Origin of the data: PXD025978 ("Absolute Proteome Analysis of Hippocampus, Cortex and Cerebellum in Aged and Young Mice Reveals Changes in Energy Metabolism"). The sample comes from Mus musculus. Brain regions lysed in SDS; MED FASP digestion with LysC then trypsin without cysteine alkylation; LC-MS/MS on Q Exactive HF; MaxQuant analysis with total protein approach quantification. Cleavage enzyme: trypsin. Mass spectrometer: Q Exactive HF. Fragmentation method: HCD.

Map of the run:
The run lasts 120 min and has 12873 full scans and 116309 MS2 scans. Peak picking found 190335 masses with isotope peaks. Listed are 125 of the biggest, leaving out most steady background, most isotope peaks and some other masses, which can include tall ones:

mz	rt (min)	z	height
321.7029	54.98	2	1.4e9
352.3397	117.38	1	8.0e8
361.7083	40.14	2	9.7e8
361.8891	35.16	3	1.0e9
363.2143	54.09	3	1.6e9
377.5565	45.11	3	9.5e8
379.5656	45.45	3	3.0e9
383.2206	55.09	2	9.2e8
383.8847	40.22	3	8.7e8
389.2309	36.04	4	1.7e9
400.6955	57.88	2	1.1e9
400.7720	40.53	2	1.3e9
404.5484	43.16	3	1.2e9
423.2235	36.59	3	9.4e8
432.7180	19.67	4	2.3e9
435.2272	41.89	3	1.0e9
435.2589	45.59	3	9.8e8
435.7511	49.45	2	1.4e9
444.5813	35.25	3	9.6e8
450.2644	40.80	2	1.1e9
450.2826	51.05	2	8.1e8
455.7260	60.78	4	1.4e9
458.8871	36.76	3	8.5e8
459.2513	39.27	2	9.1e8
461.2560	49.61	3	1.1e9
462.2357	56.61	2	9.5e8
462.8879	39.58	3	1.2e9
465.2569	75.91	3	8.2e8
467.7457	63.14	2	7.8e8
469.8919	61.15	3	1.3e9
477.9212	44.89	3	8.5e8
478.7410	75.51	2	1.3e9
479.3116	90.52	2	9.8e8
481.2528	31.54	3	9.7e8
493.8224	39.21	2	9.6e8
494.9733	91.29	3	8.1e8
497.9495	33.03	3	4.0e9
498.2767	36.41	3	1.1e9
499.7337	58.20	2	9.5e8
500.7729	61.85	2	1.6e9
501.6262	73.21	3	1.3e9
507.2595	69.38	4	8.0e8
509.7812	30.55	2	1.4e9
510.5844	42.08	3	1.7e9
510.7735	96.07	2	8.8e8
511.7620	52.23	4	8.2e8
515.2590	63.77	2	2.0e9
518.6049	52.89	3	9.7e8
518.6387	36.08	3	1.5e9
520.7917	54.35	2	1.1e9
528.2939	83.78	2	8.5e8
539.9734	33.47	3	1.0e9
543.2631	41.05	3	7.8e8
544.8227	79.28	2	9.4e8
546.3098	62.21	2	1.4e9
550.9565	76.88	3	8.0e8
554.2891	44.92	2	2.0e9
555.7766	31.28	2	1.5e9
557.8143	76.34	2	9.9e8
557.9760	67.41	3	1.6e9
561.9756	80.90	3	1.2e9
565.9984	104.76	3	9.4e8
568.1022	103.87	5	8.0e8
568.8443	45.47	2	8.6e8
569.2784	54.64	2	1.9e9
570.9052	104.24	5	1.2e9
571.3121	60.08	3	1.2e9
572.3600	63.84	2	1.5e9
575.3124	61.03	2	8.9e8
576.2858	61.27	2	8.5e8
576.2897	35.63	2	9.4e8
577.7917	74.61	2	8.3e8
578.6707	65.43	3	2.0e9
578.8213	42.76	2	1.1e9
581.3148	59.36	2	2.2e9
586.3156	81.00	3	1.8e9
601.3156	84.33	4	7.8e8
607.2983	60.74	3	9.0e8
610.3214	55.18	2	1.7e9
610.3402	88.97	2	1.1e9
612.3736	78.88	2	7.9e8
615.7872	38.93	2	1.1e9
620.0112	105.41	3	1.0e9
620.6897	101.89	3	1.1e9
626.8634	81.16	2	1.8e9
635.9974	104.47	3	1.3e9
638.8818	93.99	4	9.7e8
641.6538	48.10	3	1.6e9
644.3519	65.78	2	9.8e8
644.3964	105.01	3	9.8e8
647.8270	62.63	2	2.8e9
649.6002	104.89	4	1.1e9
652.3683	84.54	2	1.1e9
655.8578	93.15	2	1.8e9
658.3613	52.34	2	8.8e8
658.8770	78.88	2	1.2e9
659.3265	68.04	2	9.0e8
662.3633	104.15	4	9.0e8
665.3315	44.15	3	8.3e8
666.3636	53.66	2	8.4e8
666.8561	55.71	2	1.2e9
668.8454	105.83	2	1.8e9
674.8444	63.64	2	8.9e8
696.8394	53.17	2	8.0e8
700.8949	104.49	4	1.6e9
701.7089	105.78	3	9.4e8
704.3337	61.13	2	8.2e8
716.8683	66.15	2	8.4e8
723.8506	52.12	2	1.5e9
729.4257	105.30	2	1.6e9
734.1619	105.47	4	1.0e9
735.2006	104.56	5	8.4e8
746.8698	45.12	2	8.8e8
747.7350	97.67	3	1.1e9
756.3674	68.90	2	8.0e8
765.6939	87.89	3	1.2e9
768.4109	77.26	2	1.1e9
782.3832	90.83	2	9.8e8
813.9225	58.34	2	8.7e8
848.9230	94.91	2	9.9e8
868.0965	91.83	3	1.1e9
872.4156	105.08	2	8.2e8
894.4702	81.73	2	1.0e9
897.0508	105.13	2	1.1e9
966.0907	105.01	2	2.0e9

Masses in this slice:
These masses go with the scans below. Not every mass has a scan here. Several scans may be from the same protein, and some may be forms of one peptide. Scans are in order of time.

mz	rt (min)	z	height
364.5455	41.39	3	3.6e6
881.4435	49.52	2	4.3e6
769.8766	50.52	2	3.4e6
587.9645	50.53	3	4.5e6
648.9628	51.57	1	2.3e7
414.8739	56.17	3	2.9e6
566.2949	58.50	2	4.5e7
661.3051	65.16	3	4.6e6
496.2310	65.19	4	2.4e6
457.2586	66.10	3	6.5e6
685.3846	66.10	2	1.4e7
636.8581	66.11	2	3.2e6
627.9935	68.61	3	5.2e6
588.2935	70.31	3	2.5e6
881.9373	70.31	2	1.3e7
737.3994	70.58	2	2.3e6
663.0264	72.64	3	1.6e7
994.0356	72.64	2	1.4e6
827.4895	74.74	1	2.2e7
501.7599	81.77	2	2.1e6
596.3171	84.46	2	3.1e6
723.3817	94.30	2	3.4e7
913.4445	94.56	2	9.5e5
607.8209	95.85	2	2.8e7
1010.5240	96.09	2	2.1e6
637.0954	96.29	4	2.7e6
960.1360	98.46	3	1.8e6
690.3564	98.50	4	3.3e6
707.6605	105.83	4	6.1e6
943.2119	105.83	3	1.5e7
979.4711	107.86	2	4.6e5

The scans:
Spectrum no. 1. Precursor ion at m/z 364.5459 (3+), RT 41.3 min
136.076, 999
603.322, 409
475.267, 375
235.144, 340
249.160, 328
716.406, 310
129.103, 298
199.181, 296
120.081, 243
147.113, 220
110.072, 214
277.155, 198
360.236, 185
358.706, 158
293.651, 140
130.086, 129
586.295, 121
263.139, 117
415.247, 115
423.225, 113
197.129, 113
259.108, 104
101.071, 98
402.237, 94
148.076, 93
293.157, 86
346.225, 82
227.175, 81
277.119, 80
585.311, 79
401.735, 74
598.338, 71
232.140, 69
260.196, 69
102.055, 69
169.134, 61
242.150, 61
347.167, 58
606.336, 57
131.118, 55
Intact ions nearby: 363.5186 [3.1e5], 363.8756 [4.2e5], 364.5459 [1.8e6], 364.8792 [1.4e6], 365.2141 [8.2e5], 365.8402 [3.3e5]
What each peak is: 147.113 y1, 360.236 y3, 475.267 y4, 603.322 y5, 716.406 y6, 358.706 y6++, 415.247 y7++, 263.139 b2, 129.103 y1-H2O, 130.086 y1-NH3, 585.311 y5-H2O, 586.295 y5-NH3, 293.157 y5-H2O++, 293.651 y5-NH3++, 235.144 a2, 199.181 int LL-CO, 227.175 int LL, 242.150 int LQ, 249.160 int YL-CO, 277.155 int YL, 101.071 immonium Q, 136.076 immonium Y
Assignment: VYLLQDGRK 99%
From: Synaptotagmin-12 (Syt12, Q920N7)

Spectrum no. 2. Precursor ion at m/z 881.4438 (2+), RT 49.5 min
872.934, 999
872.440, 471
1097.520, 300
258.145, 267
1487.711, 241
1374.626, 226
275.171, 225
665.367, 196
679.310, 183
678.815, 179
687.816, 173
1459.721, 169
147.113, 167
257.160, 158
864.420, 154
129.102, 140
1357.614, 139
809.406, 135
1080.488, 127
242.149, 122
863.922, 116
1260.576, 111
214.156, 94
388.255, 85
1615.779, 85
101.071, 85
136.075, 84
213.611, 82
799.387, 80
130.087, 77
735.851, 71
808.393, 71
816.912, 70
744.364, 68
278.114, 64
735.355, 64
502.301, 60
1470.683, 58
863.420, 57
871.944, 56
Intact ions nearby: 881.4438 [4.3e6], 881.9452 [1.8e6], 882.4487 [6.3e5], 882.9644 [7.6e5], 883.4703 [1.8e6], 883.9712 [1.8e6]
What each peak is: 147.113 y1, 275.171 y2, 388.255 y3, 502.301 y4, 665.367 y5, 242.149 b2, 1097.520 b10, 1260.576 b11, 1374.626 b12, 687.816 b12++, 1487.711 b13, 744.364 b13++, 1615.779 b14, 808.393 b14++, 129.102 y1-H2O, 130.087 y1-NH3, 257.160 y2-H2O, 258.145 y2-NH3, 1080.488 b10-NH3, 1357.614 b12-NH3, 678.815 b12-H2O++, 679.310 b12-NH3++, 1470.683 b13-NH3, 735.355 b13-H2O++, 735.851 b13-NH3++, 799.387 b14-H2O++, 101.071 a1, 214.156 a2, 1459.721 a13, 872.440 parent-H2O++, 872.934 parent-NH3++, 278.114 int YN, 136.075 immonium Y
Assignment: QLED[Dehydrated]GRTLSDYNIQK 10%; else QLEDGRTLSD[Dehydrated]YNIQK 10%; else QLEDGRT[Dehydrated]LSDYNIQK 5%
These differ only in where the modification sits.
From: Ubiquitin-ribosomal protein eS31 fusion protein (Rps27a, P62983) (or a close relative), if the peptide is right

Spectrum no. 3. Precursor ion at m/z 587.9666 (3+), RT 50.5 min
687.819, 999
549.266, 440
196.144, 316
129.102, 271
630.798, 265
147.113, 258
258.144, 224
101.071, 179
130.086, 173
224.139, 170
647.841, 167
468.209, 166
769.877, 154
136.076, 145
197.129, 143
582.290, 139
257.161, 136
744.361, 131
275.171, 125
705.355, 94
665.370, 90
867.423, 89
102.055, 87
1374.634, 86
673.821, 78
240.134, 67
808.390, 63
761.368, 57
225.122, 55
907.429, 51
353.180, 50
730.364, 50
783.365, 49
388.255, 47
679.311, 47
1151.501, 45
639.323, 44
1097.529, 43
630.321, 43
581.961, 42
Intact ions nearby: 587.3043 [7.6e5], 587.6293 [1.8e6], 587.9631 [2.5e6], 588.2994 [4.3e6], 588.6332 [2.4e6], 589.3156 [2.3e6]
What each peak is: 147.113 y1, 275.171 y2, 388.255 y3, 867.423 y7, 647.841 y11++, 705.355 y12++, 353.180 b3, 468.209 b4, 1097.529 b10, 549.266 b10++, 630.798 b11++, 1374.634 b12, 687.819 b12++, 744.361 b13++, 808.390 b14++, 129.102 y1-H2O, 130.086 y1-NH3, 257.161 y2-H2O, 258.144 y2-NH3, 639.323 y11-NH3++, 224.139 b2-H2O, 225.122 b2-NH3, 679.311 b12-NH3++, 101.071 a1, 581.961 parent-H2O+++, 582.290 parent-NH3+++, 136.076 immonium Y
Assignment: QLE[Dehydrated]DGRTLSDYNIQK 75%; else QLED[Dehydrated]GRTLSDYNIQK 5%
These differ only in where the modification sits.
From: Ubiquitin-ribosomal protein eS31 fusion protein (Rps27a, P62983) (or a close relative), if the peptide is right

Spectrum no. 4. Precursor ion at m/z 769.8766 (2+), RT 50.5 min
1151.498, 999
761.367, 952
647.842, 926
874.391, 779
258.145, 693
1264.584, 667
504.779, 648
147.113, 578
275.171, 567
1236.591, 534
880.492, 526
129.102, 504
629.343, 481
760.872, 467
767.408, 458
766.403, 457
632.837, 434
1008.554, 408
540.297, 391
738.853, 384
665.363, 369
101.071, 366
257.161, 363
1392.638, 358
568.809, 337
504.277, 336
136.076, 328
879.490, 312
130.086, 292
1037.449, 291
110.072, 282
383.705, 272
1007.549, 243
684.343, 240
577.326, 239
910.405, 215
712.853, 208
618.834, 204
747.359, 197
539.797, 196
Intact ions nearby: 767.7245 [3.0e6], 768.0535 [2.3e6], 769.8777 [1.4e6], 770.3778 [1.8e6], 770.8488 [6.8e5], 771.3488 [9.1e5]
What each peak is: 147.113 y1, 275.171 y2, 665.363 y5, 647.842 y11++, 874.391 b8, 1037.449 b9, 1151.498 b10, 1264.584 b11, 1392.638 b12, 129.102 y1-H2O, 130.086 y1-NH3, 257.161 y2-H2O, 258.145 y2-NH3, 1236.591 a11, 760.872 parent-H2O++, 761.367 parent-NH3++, 101.071 immonium Q, 136.076 immonium Y
Assignment: EDGRTLSDYNIQK 99%
From: Ubiquitin-ribosomal protein eS31 fusion protein (Rps27a, P62983) (or a close relative)

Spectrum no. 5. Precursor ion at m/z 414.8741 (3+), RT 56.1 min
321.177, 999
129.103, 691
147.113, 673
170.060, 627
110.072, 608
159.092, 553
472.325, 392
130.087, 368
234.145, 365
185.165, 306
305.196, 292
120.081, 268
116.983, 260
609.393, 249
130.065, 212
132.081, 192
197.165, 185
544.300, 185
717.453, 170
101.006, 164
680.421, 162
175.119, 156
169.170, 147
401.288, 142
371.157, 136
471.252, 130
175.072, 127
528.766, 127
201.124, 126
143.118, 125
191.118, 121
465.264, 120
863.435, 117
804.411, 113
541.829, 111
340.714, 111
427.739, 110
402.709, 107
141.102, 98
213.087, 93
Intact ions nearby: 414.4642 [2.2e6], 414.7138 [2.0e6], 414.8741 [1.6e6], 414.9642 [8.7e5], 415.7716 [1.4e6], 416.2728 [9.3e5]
What each peak is: 175.119 y1, 401.288 y3, 472.325 y4, 305.196 y5++, 680.421 y6, 340.714 y6++, 427.739 y8++, 471.252 y9++, 528.766 y10++, 110.072 immonium H, 159.092 immonium W
Assignment: WDSCAAHAILR 99%
From: Inositol polyphosphate 1-phosphatase (Inpp1, P49442)

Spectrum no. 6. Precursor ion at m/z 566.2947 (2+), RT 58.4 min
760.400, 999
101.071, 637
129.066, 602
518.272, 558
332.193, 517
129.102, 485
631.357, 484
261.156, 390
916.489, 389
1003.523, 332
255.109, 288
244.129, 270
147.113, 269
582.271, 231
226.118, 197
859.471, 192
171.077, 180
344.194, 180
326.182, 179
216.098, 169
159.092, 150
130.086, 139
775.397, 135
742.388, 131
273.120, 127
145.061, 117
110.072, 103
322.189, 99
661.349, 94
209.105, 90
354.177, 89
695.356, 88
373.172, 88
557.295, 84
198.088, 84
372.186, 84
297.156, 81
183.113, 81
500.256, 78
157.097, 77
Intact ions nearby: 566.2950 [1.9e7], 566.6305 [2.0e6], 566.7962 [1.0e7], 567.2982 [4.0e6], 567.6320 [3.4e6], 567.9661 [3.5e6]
What each peak is: 147.113 y1, 261.156 y2, 332.193 y3, 518.272 y4, 631.357 y5, 760.400 y6, 859.471 y7, 916.489 y8, 1003.523 y9, 129.066 b2, 216.098 b3, 273.120 b4, 372.186 b5, 129.102 y1-H2O, 130.086 y1-NH3, 244.129 y2-NH3, 742.388 y6-H2O, 198.088 b3-H2O, 255.109 b4-H2O, 354.177 b5-H2O, 101.071 a2, 344.194 a5, 145.061 int SG, 157.097 int GV, 373.172 int SGVE, 159.092 immonium W
Assignment: GASGVELWANK 99%
From: Inositol polyphosphate 1-phosphatase (Inpp1, P49442)
Another precursor seems to contribute: AHLMEIQVNGGTVAEK, charge 3, m/z 566.30; its peaks: 209.105 b2, 322.189 b3, 582.271 b5, 661.349 y7, 695.356 b6, 775.397 y8

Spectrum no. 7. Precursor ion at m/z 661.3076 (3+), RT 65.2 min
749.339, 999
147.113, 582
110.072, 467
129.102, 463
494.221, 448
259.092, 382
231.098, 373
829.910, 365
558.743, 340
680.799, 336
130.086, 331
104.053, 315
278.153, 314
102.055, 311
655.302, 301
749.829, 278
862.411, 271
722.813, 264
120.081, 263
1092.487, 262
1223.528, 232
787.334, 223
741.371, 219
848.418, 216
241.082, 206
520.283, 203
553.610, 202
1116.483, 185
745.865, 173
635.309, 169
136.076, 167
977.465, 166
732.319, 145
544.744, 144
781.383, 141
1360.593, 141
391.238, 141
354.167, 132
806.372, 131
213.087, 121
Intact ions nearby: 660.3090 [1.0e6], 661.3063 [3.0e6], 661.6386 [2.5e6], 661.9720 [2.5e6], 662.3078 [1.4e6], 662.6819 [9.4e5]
What each peak is: 147.113 y1, 278.153 y2, 391.238 y3, 520.283 y4, 635.309 y5, 848.418 y7, 977.465 y8, 1092.487 y9, 1223.528 y10, 1360.593 y11, 680.799 y11++, 862.411 y14++, 259.092 b2, 129.102 y1-H2O, 130.086 y1-NH3, 732.319 y6-NH3, 241.082 b2-H2O, 354.167 b3-H2O, 741.371 b6-H2O, 494.221 b8-H2O++, 1116.483 b9-H2O, 558.743 b9-H2O++, 722.813 b12-H2O++, 787.334 b13-H2O++, 102.055 a1, 231.098 a2, 655.302 parent-H2O+++, 104.053 immonium M, 110.072 immonium H
Assignment: EELIHHMDEVNDELMK 99%
From: Epidermal growth factor receptor kinase substrate 8-like protein 2 (Eps8l2, Q99K30)

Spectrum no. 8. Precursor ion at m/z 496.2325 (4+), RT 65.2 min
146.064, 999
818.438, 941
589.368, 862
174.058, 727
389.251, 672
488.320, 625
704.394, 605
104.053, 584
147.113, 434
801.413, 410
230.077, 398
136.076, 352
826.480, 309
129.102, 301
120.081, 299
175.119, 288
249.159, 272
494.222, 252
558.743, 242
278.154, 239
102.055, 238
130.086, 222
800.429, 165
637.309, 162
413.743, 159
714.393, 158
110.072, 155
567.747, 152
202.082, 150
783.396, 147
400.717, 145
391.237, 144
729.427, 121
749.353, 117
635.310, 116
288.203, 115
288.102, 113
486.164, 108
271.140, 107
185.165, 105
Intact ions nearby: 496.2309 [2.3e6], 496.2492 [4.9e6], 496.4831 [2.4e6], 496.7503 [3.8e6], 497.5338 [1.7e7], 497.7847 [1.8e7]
The same neutral mass as scan 7, at another charge and at about the same time. The peaks in common include scan 7's y1, y2, y3 and y5.
What each peak is: 147.113 y1, 278.154 y2, 391.237 y3, 635.310 y5, 749.353 y6, 567.747 b9++, 129.102 y1-H2O, 130.086 y1-NH3, 494.222 b8-H2O++, 558.743 b9-H2O++, 102.055 a1, 104.053 immonium M, 110.072 immonium H
Assignment: EELIHHMDEVNDELMK 90%
From: Epidermal growth factor receptor kinase substrate 8-like protein 2 (Eps8l2, Q99K30)

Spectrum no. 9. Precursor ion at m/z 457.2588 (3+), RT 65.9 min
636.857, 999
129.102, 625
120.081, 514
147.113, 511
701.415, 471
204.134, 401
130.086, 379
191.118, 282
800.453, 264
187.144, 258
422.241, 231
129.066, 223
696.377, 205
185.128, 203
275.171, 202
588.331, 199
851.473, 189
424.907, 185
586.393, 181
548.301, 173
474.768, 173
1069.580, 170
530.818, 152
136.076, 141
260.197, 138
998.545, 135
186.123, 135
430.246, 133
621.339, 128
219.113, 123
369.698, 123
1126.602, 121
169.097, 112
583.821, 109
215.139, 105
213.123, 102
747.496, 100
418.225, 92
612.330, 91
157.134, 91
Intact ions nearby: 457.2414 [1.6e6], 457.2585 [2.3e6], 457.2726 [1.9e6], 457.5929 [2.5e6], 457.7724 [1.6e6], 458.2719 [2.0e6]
What each peak is: 147.113 y1, 204.134 y2, 275.171 y3, 422.241 y4, 530.818 y9++, 588.331 y10++, 636.857 y11++, 424.907 y11+++, 418.225 b7++, 474.768 b8++, 548.301 b9++, 583.821 b10++, 612.330 b11++, 129.102 y1-H2O, 130.086 y1-NH3, 186.123 y2-H2O, 129.066 int AG, 191.118 int FA-CO, 219.113 int FA, 120.081 immonium F
Assignment: PPDQQRLIFAGK 99%
From: Ubiquitin-ribosomal protein eS31 fusion protein (Rps27a, P62983) (or a close relative)

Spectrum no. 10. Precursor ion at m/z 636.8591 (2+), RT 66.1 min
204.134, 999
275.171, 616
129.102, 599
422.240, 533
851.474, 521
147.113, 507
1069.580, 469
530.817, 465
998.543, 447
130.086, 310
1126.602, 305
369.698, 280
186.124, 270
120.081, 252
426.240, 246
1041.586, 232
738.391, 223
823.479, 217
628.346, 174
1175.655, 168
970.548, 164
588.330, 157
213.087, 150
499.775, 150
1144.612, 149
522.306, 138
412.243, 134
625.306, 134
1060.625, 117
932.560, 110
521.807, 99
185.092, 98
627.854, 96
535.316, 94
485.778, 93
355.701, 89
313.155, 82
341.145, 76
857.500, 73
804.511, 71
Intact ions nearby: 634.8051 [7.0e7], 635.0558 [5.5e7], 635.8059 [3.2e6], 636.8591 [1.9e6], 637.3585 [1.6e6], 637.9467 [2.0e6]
Relative to scan 9, the neutral mass is about 97.05 Da lighter. The two peak together, so the shorter may have broken off the longer in the ion source. Shared peaks include that scan's y1, y2, y3, y4, y9++ and y10++. Moved by the same mass, divided by the ion's charge: scan 9's b7++ to 369.698 (b6++ here), b8++ to 426.240 (b7++ here), b9++ to 499.775 (b8++ here).
What each peak is: 147.113 y1, 204.134 y2, 275.171 y3, 422.240 y4, 804.511 y7, 932.560 y8, 1060.625 y9, 530.817 y9++, 1175.655 y10, 588.330 y10++, 213.087 b2, 341.145 b3, 625.306 b5, 313.155 b5++, 738.391 b6, 369.698 b6++, 851.474 b7, 426.240 b7++, 998.543 b8, 499.775 b8++, 1069.580 b9, 1126.602 b10, 129.102 y1-H2O, 130.086 y1-NH3, 186.124 y2-H2O, 522.306 y9-NH3++, 185.092 a2, 823.479 a7, 970.548 a8, 1041.586 a9, 627.854 parent-H2O++, 628.346 parent-NH3++, 120.081 immonium F
Assignment: PDQQRLIFAGK 99%
From: Ubiquitin-ribosomal protein eS31 fusion protein (Rps27a, P62983) (or a close relative)

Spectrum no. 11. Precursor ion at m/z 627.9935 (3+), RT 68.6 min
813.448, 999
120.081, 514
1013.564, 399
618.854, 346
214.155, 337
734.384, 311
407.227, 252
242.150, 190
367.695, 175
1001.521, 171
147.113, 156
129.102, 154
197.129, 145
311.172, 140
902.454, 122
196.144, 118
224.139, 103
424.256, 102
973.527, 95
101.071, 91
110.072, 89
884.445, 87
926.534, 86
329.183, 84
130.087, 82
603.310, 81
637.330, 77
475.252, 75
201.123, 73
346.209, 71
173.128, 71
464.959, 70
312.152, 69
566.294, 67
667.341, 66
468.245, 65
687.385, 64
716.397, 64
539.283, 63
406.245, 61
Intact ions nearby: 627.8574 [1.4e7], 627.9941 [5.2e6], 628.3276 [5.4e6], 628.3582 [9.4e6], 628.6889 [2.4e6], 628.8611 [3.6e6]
What each peak is: 147.113 y1, 566.294 y6, 637.330 y7, 734.384 y8, 367.695 y8++, 902.454 b10, 1001.521 b11, 129.102 y1-H2O, 130.087 y1-NH3, 884.445 b10-H2O, 973.527 a11, 120.081 immonium F
Assignment: AALSRVCGGSVFPAAGAGYK 90%
From: Inositol polyphosphate 1-phosphatase (Inpp1, P49442)
Another precursor seems to contribute: QLSLPLQEAQK, charge 2, m/z 627.86; its peaks: 242.150 b2, 329.183 b3, 346.209 y3, 475.252 y4, 603.310 y5, 716.397 y6, 813.448 y7, 926.534 y8, 1013.564 y9

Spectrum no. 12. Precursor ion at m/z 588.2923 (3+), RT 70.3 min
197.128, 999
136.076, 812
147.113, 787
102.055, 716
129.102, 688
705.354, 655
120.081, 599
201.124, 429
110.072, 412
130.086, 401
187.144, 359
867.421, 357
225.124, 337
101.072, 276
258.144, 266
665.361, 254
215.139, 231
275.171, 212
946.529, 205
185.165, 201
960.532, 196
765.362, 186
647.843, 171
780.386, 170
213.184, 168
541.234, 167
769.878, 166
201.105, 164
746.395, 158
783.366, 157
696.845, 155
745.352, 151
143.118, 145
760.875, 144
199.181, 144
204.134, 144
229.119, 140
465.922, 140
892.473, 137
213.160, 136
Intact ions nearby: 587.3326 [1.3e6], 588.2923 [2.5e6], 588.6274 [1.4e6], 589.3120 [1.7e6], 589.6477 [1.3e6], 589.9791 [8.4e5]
Compared with scan 4, the neutral mass is about 224.12 Da heavier. Shared peaks include that scan's y1, y2, y5 and y11++.
What each peak is: 147.113 y1, 275.171 y2, 665.361 y5, 780.386 y6, 867.421 y7, 647.843 y11++, 705.354 y12++, 769.878 y13++, 225.124 b2, 783.366 b7, 129.102 y1-H2O, 130.086 y1-NH3, 258.144 y2-NH3, 696.845 y12-NH3++, 760.875 y13-H2O++, 765.362 b7-H2O, 197.128 a2, 187.144 int TL-CO, 201.124 int LS, 215.139 int TL, 101.072 immonium Q, 102.055 immonium E, 136.076 immonium Y
Assignment: [Gln->pyro-Glu]-QLEDGRTLSDYNIQK 99%
From: Ubiquitin-ribosomal protein eS31 fusion protein (Rps27a, P62983) (or a close relative)

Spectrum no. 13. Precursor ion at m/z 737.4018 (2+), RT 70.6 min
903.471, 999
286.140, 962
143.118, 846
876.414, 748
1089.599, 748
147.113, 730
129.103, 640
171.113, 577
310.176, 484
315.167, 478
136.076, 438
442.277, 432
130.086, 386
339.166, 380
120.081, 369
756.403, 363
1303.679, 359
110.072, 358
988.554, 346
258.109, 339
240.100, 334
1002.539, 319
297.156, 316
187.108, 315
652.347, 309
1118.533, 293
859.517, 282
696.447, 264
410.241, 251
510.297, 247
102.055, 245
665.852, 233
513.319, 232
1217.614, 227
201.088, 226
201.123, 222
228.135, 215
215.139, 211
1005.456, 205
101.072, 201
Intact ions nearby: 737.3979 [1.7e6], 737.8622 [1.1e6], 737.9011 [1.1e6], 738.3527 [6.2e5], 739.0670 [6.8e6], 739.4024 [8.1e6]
What each peak is: 147.113 y1, 696.447 y6, 859.517 y7, 988.554 y8, 1089.599 y9, 1303.679 y11, 652.347 y11++, 171.113 b2, 286.140 b3, 129.103 y1-H2O, 130.086 y1-NH3, 143.118 a2, 187.108 int SV, 201.123 int VT, 102.055 immonium E, 110.072 immonium H, 136.076 immonium Y
Assignment: AVDVTEYHLSVIK 99%
From: Synaptotagmin-12 (Syt12, Q920N7)

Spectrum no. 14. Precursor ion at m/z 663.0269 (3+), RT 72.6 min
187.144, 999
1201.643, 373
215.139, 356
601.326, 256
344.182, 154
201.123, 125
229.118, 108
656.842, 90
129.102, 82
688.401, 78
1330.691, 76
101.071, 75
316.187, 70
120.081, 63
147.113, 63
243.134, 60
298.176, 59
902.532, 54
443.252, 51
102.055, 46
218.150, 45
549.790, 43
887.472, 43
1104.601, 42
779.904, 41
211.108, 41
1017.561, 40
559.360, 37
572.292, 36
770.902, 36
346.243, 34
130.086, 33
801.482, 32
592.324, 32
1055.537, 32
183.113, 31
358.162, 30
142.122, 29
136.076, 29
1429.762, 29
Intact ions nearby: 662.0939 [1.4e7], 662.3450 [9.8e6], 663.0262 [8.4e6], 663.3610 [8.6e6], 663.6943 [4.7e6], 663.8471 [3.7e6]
What each peak is: 147.113 y1, 218.150 y2, 346.243 y3, 559.360 y5, 688.401 y6, 801.482 y7, 902.532 y8, 1017.561 y9, 1104.601 y10, 1201.643 y11, 601.326 y11++, 1330.691 y12, 1429.762 y13, 779.904 y14++, 215.139 b2, 316.187 b3, 129.102 y1-H2O, 130.086 y1-NH3, 201.123 y2-NH3, 443.252 y8-NH3++, 592.324 y11-H2O++, 656.842 y12-H2O++, 770.902 y14-H2O++, 298.176 b3-H2O, 187.144 a2, 211.108 int EV-H2O, 229.118 int EV, 243.134 int LE, 344.182 int TLE, 358.162 int EVE, 102.055 immonium E
Assignment: TITLEVEPSDTIENVKAK 99%
From: Ubiquitin-ribosomal protein eS31 fusion protein (Rps27a, P62983) (or a close relative)

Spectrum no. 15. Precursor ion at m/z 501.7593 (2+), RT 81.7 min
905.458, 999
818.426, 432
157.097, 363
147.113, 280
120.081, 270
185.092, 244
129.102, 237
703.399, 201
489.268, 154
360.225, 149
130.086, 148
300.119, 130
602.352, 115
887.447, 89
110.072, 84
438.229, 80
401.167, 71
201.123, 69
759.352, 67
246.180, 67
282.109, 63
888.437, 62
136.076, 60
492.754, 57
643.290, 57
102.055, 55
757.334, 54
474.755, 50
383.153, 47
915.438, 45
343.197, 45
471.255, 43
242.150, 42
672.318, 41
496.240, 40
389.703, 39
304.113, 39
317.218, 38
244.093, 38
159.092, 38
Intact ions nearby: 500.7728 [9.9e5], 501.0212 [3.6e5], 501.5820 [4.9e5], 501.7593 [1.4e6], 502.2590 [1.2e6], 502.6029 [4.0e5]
What each peak is: 147.113 y1, 246.180 y2, 360.225 y3, 489.268 y4, 602.352 y5, 703.399 y6, 818.426 y7, 905.458 y8, 185.092 b2, 300.119 b3, 401.167 b4, 643.290 b6, 757.334 b7, 129.102 y1-H2O, 130.086 y1-NH3, 343.197 y3-NH3, 471.255 y4-H2O, 887.447 y8-H2O, 888.437 y8-NH3, 282.109 b3-H2O, 383.153 b4-H2O, 496.240 b5-H2O, 157.097 a2, 492.754 parent-H2O++, 244.093 int EN, 304.113 int SDT, 102.055 immonium E
Assignment: PSDTIENVK 99%
From: Ubiquitin-ribosomal protein eS31 fusion protein (Rps27a, P62983) (or a close relative)

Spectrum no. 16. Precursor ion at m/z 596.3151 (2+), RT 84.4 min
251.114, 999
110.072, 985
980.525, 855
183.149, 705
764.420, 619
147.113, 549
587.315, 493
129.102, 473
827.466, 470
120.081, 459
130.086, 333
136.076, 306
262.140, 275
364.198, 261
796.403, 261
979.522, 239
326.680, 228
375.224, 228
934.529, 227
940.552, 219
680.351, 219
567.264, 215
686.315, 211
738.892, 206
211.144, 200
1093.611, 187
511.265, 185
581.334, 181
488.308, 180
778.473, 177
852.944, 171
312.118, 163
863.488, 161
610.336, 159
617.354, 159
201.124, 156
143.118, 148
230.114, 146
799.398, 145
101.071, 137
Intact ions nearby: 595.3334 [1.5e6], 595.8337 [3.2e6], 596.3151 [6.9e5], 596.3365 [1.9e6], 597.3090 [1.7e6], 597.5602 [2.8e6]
What each peak is: 147.113 y1, 262.140 y2, 375.224 y3, 488.308 y4, 617.354 y5, 764.420 y6, 863.488 y7, 934.529 y8, 129.102 y1-H2O, 130.086 y1-NH3, 312.118 b3-NH3, 686.315 b6-H2O, 799.398 b7-H2O, 101.071 a1, 230.114 a2, 587.315 parent-H2O++, 120.081 immonium F
Assignment: QEAVFEILDK 99%
From: Sulfide:quinone oxidoreductase, mitochondrial (Sqor, Q9R112)

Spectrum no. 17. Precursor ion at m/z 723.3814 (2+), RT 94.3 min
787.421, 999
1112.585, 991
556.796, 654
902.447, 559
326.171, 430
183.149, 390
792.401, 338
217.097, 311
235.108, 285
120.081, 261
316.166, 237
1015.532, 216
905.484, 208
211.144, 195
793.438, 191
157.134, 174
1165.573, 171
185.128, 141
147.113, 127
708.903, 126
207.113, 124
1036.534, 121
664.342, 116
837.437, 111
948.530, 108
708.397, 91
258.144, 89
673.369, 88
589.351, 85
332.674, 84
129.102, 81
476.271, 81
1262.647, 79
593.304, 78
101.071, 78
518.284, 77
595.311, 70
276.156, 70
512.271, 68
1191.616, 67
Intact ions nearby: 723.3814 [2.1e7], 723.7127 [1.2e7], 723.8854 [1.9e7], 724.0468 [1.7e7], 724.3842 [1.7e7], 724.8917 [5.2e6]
What each peak is: 147.113 y1, 276.156 y2, 518.284 y4, 787.421 y7, 902.447 y8, 1015.532 y9, 1112.585 y10, 556.796 y10++, 235.108 b2, 129.102 y1-H2O, 258.144 y2-H2O, 217.097 b2-H2O, 316.166 b3-H2O, 207.113 a2, 157.134 int AL-CO, 183.149 int PL-CO, 185.128 int AL, 211.144 int PL, 326.171 int PLD, 512.271 int PTALE, 595.311 int PLDPTA, 120.081 immonium F
Assignment: FSVPLDPTALEEK 99%
From: Synaptotagmin-12 (Syt12, Q920N7)
Another precursor seems to contribute: LHDINAQLVEDQGFLDTLK, charge 3, m/z 723.71; its peaks: 476.271 y4, 593.304 b5, 664.342 b6, 792.401 b7, 905.484 b8, 1036.534 y9, 1165.573 y10

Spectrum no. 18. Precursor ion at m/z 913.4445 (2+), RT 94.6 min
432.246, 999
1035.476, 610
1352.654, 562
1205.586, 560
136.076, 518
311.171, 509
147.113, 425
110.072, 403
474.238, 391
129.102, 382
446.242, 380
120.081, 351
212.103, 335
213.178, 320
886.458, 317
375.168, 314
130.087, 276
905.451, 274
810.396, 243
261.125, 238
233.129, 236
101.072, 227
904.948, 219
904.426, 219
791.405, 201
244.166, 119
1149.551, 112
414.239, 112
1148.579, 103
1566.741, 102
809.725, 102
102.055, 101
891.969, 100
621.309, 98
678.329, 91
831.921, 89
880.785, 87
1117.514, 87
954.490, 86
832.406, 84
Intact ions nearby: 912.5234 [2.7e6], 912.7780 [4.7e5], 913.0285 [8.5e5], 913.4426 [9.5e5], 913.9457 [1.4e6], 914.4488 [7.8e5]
What each peak is: 147.113 y1, 432.246 y4, 1035.476 y10, 1148.579 y11, 1205.586 y12, 1352.654 y13, 831.921 y16++, 261.125 b2, 375.168 b3, 474.238 b4, 621.309 b5, 678.329 b6, 791.405 b7, 129.102 y1-H2O, 130.087 y1-NH3, 414.239 y4-H2O, 233.129 a2, 446.242 a4, 904.426 parent-H2O++, 212.103 int PN, 311.171 int PNV, 120.081 immonium F, 136.076 immonium Y
Assignment: YPNVFGIGDCTNLPTSK 99%
From: Sulfide:quinone oxidoreductase, mitochondrial (Sqor, Q9R112)

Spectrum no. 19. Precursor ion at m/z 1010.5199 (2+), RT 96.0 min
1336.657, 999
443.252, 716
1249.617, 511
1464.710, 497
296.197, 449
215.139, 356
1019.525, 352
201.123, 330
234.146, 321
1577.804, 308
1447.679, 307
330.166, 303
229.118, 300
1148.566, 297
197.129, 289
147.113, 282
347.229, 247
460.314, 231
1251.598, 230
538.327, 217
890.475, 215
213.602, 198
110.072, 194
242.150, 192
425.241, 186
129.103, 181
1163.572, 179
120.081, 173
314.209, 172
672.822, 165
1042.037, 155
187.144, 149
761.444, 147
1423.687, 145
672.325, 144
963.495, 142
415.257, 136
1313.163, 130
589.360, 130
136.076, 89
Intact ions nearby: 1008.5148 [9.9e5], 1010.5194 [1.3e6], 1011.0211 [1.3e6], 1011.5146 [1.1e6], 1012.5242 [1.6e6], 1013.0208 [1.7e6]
What each peak is: 147.113 y1, 234.146 y2, 347.229 y3, 460.314 y4, 589.360 y5, 761.444 y7, 890.475 y8, 1019.525 y9, 1148.566 y10, 1249.617 y11, 1336.657 y12, 1464.710 y13, 1577.804 y14, 215.139 b2, 314.209 b3, 443.252 b4, 129.103 y1-H2O, 1447.679 y13-NH3, 197.129 b2-H2O, 296.197 b3-H2O, 425.241 b4-H2O, 538.327 b5-H2O, 187.144 a2, 415.257 a4, 201.123 int TV, 229.118 int VE, 242.150 int LQ, 330.166 int TVE
Assignment: ITVELQSTEEETAELLSK 99%
From: Inositol polyphosphate 1-phosphatase (Inpp1, P49442)

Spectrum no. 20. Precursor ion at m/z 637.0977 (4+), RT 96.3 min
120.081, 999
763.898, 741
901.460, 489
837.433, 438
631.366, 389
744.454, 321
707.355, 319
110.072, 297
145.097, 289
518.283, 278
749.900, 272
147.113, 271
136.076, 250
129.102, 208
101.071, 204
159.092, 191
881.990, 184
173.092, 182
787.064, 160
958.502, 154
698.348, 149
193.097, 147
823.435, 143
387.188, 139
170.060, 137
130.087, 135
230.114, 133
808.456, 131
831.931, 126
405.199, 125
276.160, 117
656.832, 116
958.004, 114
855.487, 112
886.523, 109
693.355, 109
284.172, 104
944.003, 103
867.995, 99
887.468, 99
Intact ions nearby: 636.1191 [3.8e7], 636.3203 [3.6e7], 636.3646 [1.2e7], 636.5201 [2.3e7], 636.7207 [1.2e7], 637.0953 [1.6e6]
What each peak is: 147.113 y1, 405.199 y3, 518.283 y4, 631.366 y5, 744.454 y6, 656.832 b12++, 707.355 b13++, 763.898 b14++, 837.433 b15++, 901.460 b16++, 958.004 b17++, 129.102 y1-H2O, 130.087 y1-NH3, 387.188 y3-H2O, 855.487 y7-NH3, 698.348 b13-H2O++, 101.071 immonium Q, 120.081 immonium F, 958.502 b17++ 13C
Assignment: AANIARACRQQETLFQLLIEEK 90%
From: Inositol polyphosphate 1-phosphatase (Inpp1, P49442)

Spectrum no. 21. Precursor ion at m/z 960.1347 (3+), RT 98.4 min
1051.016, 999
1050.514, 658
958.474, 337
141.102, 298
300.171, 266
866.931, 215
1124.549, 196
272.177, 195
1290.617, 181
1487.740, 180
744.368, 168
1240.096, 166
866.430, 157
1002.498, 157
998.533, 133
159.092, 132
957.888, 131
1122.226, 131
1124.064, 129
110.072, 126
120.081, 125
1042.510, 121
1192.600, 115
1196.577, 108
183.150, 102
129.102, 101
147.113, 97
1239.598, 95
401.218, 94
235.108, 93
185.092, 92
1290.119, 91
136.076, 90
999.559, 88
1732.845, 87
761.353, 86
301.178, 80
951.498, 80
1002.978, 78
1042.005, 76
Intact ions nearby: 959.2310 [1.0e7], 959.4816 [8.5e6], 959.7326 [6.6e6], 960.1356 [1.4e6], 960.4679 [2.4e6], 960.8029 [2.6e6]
What each peak is: 147.113 y1, 998.533 y7, 1487.740 y11, 744.368 y11++, 866.430 y13++, 958.474 y15++, 1050.514 y17++, 1124.064 y18++, 1239.598 y21++, 1290.119 y22++, 300.171 b2, 401.218 b3, 129.102 y1-H2O, 1042.005 y17-NH3++, 761.353 b7-H2O, 1042.510 b10-H2O, 272.177 a2, 185.092 int PS, 235.108 int SF, 120.081 immonium F, 136.076 immonium Y, 159.092 immonium W, 866.931 y13++ 13C, 1051.016 y17++ 13C, 1240.096 y21++ 13C, 1290.617 y22++ 13C
Assignment: LWTSGSFPSPSPFPNYDYRYLQQK 90%
From: Synaptotagmin-12 (Syt12, Q920N7)

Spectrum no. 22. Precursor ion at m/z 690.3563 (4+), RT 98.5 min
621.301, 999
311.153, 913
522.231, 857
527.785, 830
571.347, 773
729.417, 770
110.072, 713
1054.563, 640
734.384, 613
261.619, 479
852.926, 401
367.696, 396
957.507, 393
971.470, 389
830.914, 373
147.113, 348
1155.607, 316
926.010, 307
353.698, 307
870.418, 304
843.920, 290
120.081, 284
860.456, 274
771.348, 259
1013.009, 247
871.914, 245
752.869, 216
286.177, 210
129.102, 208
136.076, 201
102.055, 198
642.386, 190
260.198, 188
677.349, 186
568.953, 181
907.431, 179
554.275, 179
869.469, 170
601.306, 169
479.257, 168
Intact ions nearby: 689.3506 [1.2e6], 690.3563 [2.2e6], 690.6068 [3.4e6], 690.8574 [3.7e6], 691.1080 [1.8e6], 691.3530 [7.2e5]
What each peak is: 147.113 y1, 260.198 y2, 571.347 y5, 286.177 y5++, 642.386 y6, 729.417 y7, 860.456 y8, 957.507 y9, 479.257 y9++, 1054.563 y10, 527.785 y10++, 1155.607 y11, 1013.009 y18++, 522.231 b5, 261.619 b5++, 621.301 b6, 311.153 b6++, 734.384 b7, 367.696 b7++, 752.869 b13++, 852.926 b15++, 568.953 b15+++, 601.306 b16+++, 129.102 y1-H2O, 843.920 b15-H2O++, 771.348 int PYEMLH, 102.055 immonium E, 110.072 immonium H, 136.076 immonium Y
Assignment: PGETHVIPYEMLHVTPPMSAPDVLK 99%
From: Sulfide:quinone oxidoreductase, mitochondrial (Sqor, Q9R112)

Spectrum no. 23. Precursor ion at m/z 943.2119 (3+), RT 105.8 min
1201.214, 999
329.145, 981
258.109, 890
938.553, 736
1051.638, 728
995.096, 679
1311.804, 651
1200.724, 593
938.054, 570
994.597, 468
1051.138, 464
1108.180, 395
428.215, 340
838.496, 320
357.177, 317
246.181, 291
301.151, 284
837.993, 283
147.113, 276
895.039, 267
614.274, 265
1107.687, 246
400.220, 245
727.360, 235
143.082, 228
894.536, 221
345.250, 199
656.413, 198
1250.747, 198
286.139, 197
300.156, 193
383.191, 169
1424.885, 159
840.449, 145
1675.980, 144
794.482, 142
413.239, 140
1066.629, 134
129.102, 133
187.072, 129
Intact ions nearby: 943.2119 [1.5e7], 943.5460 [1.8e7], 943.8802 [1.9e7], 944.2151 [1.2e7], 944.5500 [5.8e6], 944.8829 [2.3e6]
What each peak is: 147.113 y1, 246.181 y2, 345.250 y3, 1311.804 y12, 1424.885 y13, 794.482 y14++, 837.993 y15++, 894.536 y16++, 938.054 y17++, 994.597 y18++, 1051.138 y19++, 1107.687 y20++, 143.082 b2, 258.109 b3, 329.145 b4, 428.215 b5, 614.274 b7, 727.360 b8, 840.449 b9, 129.102 y1-H2O, 301.151 a4, 400.220 a5, 187.072 int AD, 286.139 int DAV, 300.156 int GEI, 357.177 int ADAV, 413.239 int GEIL, 838.496 y15++ 13C, 895.039 y16++ 13C, 938.553 y17++ 13C, 995.096 y18++ 13C, 1051.638 y19++ 13C, 1108.180 y20++ 13C
Assignment: AADAVGEILLSLSYLPTAERLTVVVVK 99%
From: Synaptotagmin-12 (Syt12, Q920N7)

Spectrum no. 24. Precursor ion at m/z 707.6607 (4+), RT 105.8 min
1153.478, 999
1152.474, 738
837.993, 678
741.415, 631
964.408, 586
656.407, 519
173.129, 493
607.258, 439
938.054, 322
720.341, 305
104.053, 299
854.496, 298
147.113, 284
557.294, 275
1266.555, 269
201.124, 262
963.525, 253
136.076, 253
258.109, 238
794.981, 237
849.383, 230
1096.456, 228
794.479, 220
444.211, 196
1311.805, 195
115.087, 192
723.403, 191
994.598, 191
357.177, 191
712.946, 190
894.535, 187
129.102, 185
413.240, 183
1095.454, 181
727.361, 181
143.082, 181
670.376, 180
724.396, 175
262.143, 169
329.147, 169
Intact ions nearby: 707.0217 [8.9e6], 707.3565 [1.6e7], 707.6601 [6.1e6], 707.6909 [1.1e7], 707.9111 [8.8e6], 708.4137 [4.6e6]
Same neutral mass as scan 23, in a different charge state and at about the same time. Recurring here: that scan's b8, y1, y12, y14++, y15++, y16++, y17++ and y18++.
What each peak is: 147.113 y1, 173.129 y3++, 1311.805 y12, 656.407 y12++, 712.946 y13++, 794.479 y14++, 837.993 y15++, 894.535 y16++, 938.054 y17++, 994.598 y18++, 143.082 b2, 258.109 b3, 329.147 b4, 727.361 b8, 129.102 y1-H2O, 115.087 a2, 357.177 int ADAV, 413.240 int GEIL, 136.076 immonium Y, 794.981 y14++ 13C
Assignment: AADAVGEILLSLSYLPTAERLTVVVVK 99%
From: Synaptotagmin-12 (Syt12, Q920N7)
Another precursor seems to contribute: SLQDIIAILGMDELSEEDK, charge 3, m/z 707.02; its peaks: 201.124 b2, 444.211 b4, 557.294 b5, 607.258 y5, 670.376 b6, 720.341 y6, 741.415 b7, 849.383 y7, 854.496 b8, 964.408 y8, 1095.454 y9, 1152.474 y10

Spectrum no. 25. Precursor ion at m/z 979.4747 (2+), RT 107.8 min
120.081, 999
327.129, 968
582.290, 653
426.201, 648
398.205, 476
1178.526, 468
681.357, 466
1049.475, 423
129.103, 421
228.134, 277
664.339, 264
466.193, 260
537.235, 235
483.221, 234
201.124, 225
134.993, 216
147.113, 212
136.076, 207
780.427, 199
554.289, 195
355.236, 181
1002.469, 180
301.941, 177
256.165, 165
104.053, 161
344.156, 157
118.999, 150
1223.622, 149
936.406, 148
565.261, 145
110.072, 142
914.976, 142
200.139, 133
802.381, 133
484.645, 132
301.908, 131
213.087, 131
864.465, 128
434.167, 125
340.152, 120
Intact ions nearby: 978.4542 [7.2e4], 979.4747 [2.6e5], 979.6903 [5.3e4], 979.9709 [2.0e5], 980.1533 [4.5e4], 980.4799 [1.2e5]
What each peak is: none made
Assignment: no reliable match

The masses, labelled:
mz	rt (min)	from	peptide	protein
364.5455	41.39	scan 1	VYLLQDGRK	Syt12
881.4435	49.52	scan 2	QLED[Dehydrated]GRTLSDYNIQK (only a guess)	Rps27a (or a close relative), if the peptide is right
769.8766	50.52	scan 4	EDGRTLSDYNIQK	Rps27a (or a close relative)
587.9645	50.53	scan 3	QLE[Dehydrated]DGRTLSDYNIQK (uncertain)	Rps27a (or a close relative), if the peptide is right
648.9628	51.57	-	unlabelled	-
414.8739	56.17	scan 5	WDSCAAHAILR	Inpp1
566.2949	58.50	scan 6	GASGVELWANK	Inpp1
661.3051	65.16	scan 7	EELIHHMDEVNDELMK	Eps8l2
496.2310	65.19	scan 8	EELIHHMDEVNDELMK	Eps8l2
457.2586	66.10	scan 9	PPDQQRLIFAGK	Rps27a (or a close relative)
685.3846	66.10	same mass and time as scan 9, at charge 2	PPDQQRLIFAGK	Rps27a (or a close relative)
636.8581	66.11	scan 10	PDQQRLIFAGK	Rps27a (or a close relative)
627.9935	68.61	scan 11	AALSRVCGGSVFPAAGAGYK	Inpp1
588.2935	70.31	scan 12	[Gln->pyro-Glu]-QLEDGRTLSDYNIQK	Rps27a (or a close relative)
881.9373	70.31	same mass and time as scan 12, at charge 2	[Gln->pyro-Glu]-QLEDGRTLSDYNIQK	Rps27a (or a close relative)
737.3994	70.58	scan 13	AVDVTEYHLSVIK	Syt12
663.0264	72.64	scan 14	TITLEVEPSDTIENVKAK	Rps27a (or a close relative)
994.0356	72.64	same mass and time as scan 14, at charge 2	TITLEVEPSDTIENVKAK	Rps27a (or a close relative)
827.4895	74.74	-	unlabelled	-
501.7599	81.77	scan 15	PSDTIENVK	Rps27a (or a close relative)
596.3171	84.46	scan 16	QEAVFEILDK	Sqor
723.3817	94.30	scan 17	FSVPLDPTALEEK	Syt12
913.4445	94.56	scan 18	YPNVFGIGDCTNLPTSK	Sqor
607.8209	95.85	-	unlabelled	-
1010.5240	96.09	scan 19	ITVELQSTEEETAELLSK	Inpp1
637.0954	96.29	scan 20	AANIARACRQQETLFQLLIEEK	Inpp1
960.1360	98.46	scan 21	LWTSGSFPSPSPFPNYDYRYLQQK	Syt12
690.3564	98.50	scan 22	PGETHVIPYEMLHVTPPMSAPDVLK	Sqor
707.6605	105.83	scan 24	AADAVGEILLSLSYLPTAERLTVVVVK	Syt12
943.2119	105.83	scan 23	AADAVGEILLSLSYLPTAERLTVVVVK	Syt12
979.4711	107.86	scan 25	unlabelled	-

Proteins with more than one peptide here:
- Scans 1, 13, 17, 21, 23 and 24: 5 peptides of Synaptotagmin-12 (Syt12, Q920N7). These scans cover residues 2-14, 42-65, 221-233, 280-306 and 325-333 of its 421 residues.
- Scans 4, 9, 10, 12, 14 and 15: 6 peptides of Ubiquitin-ribosomal protein eS31 fusion protein (Rps27a, P62983). These scans cover residues 12-29 and 37-63 of its 156 residues. Each could also come from a close relative. Scans 2 and 3 may belong here too.
- Scans 5, 6, 11, 19 and 20: 5 peptides of Inositol polyphosphate 1-phosphatase (Inpp1, P49442). These scans cover residues 15-36, 92-109, 271-290, 312-322 and 356-366 of its 396 residues.
- Scans 16, 18 and 22: 3 peptides of Sulfide:quinone oxidoreductase, mitochondrial (Sqor, Q9R112). These scans cover residues 271-305 and 328-344 of its 450 residues.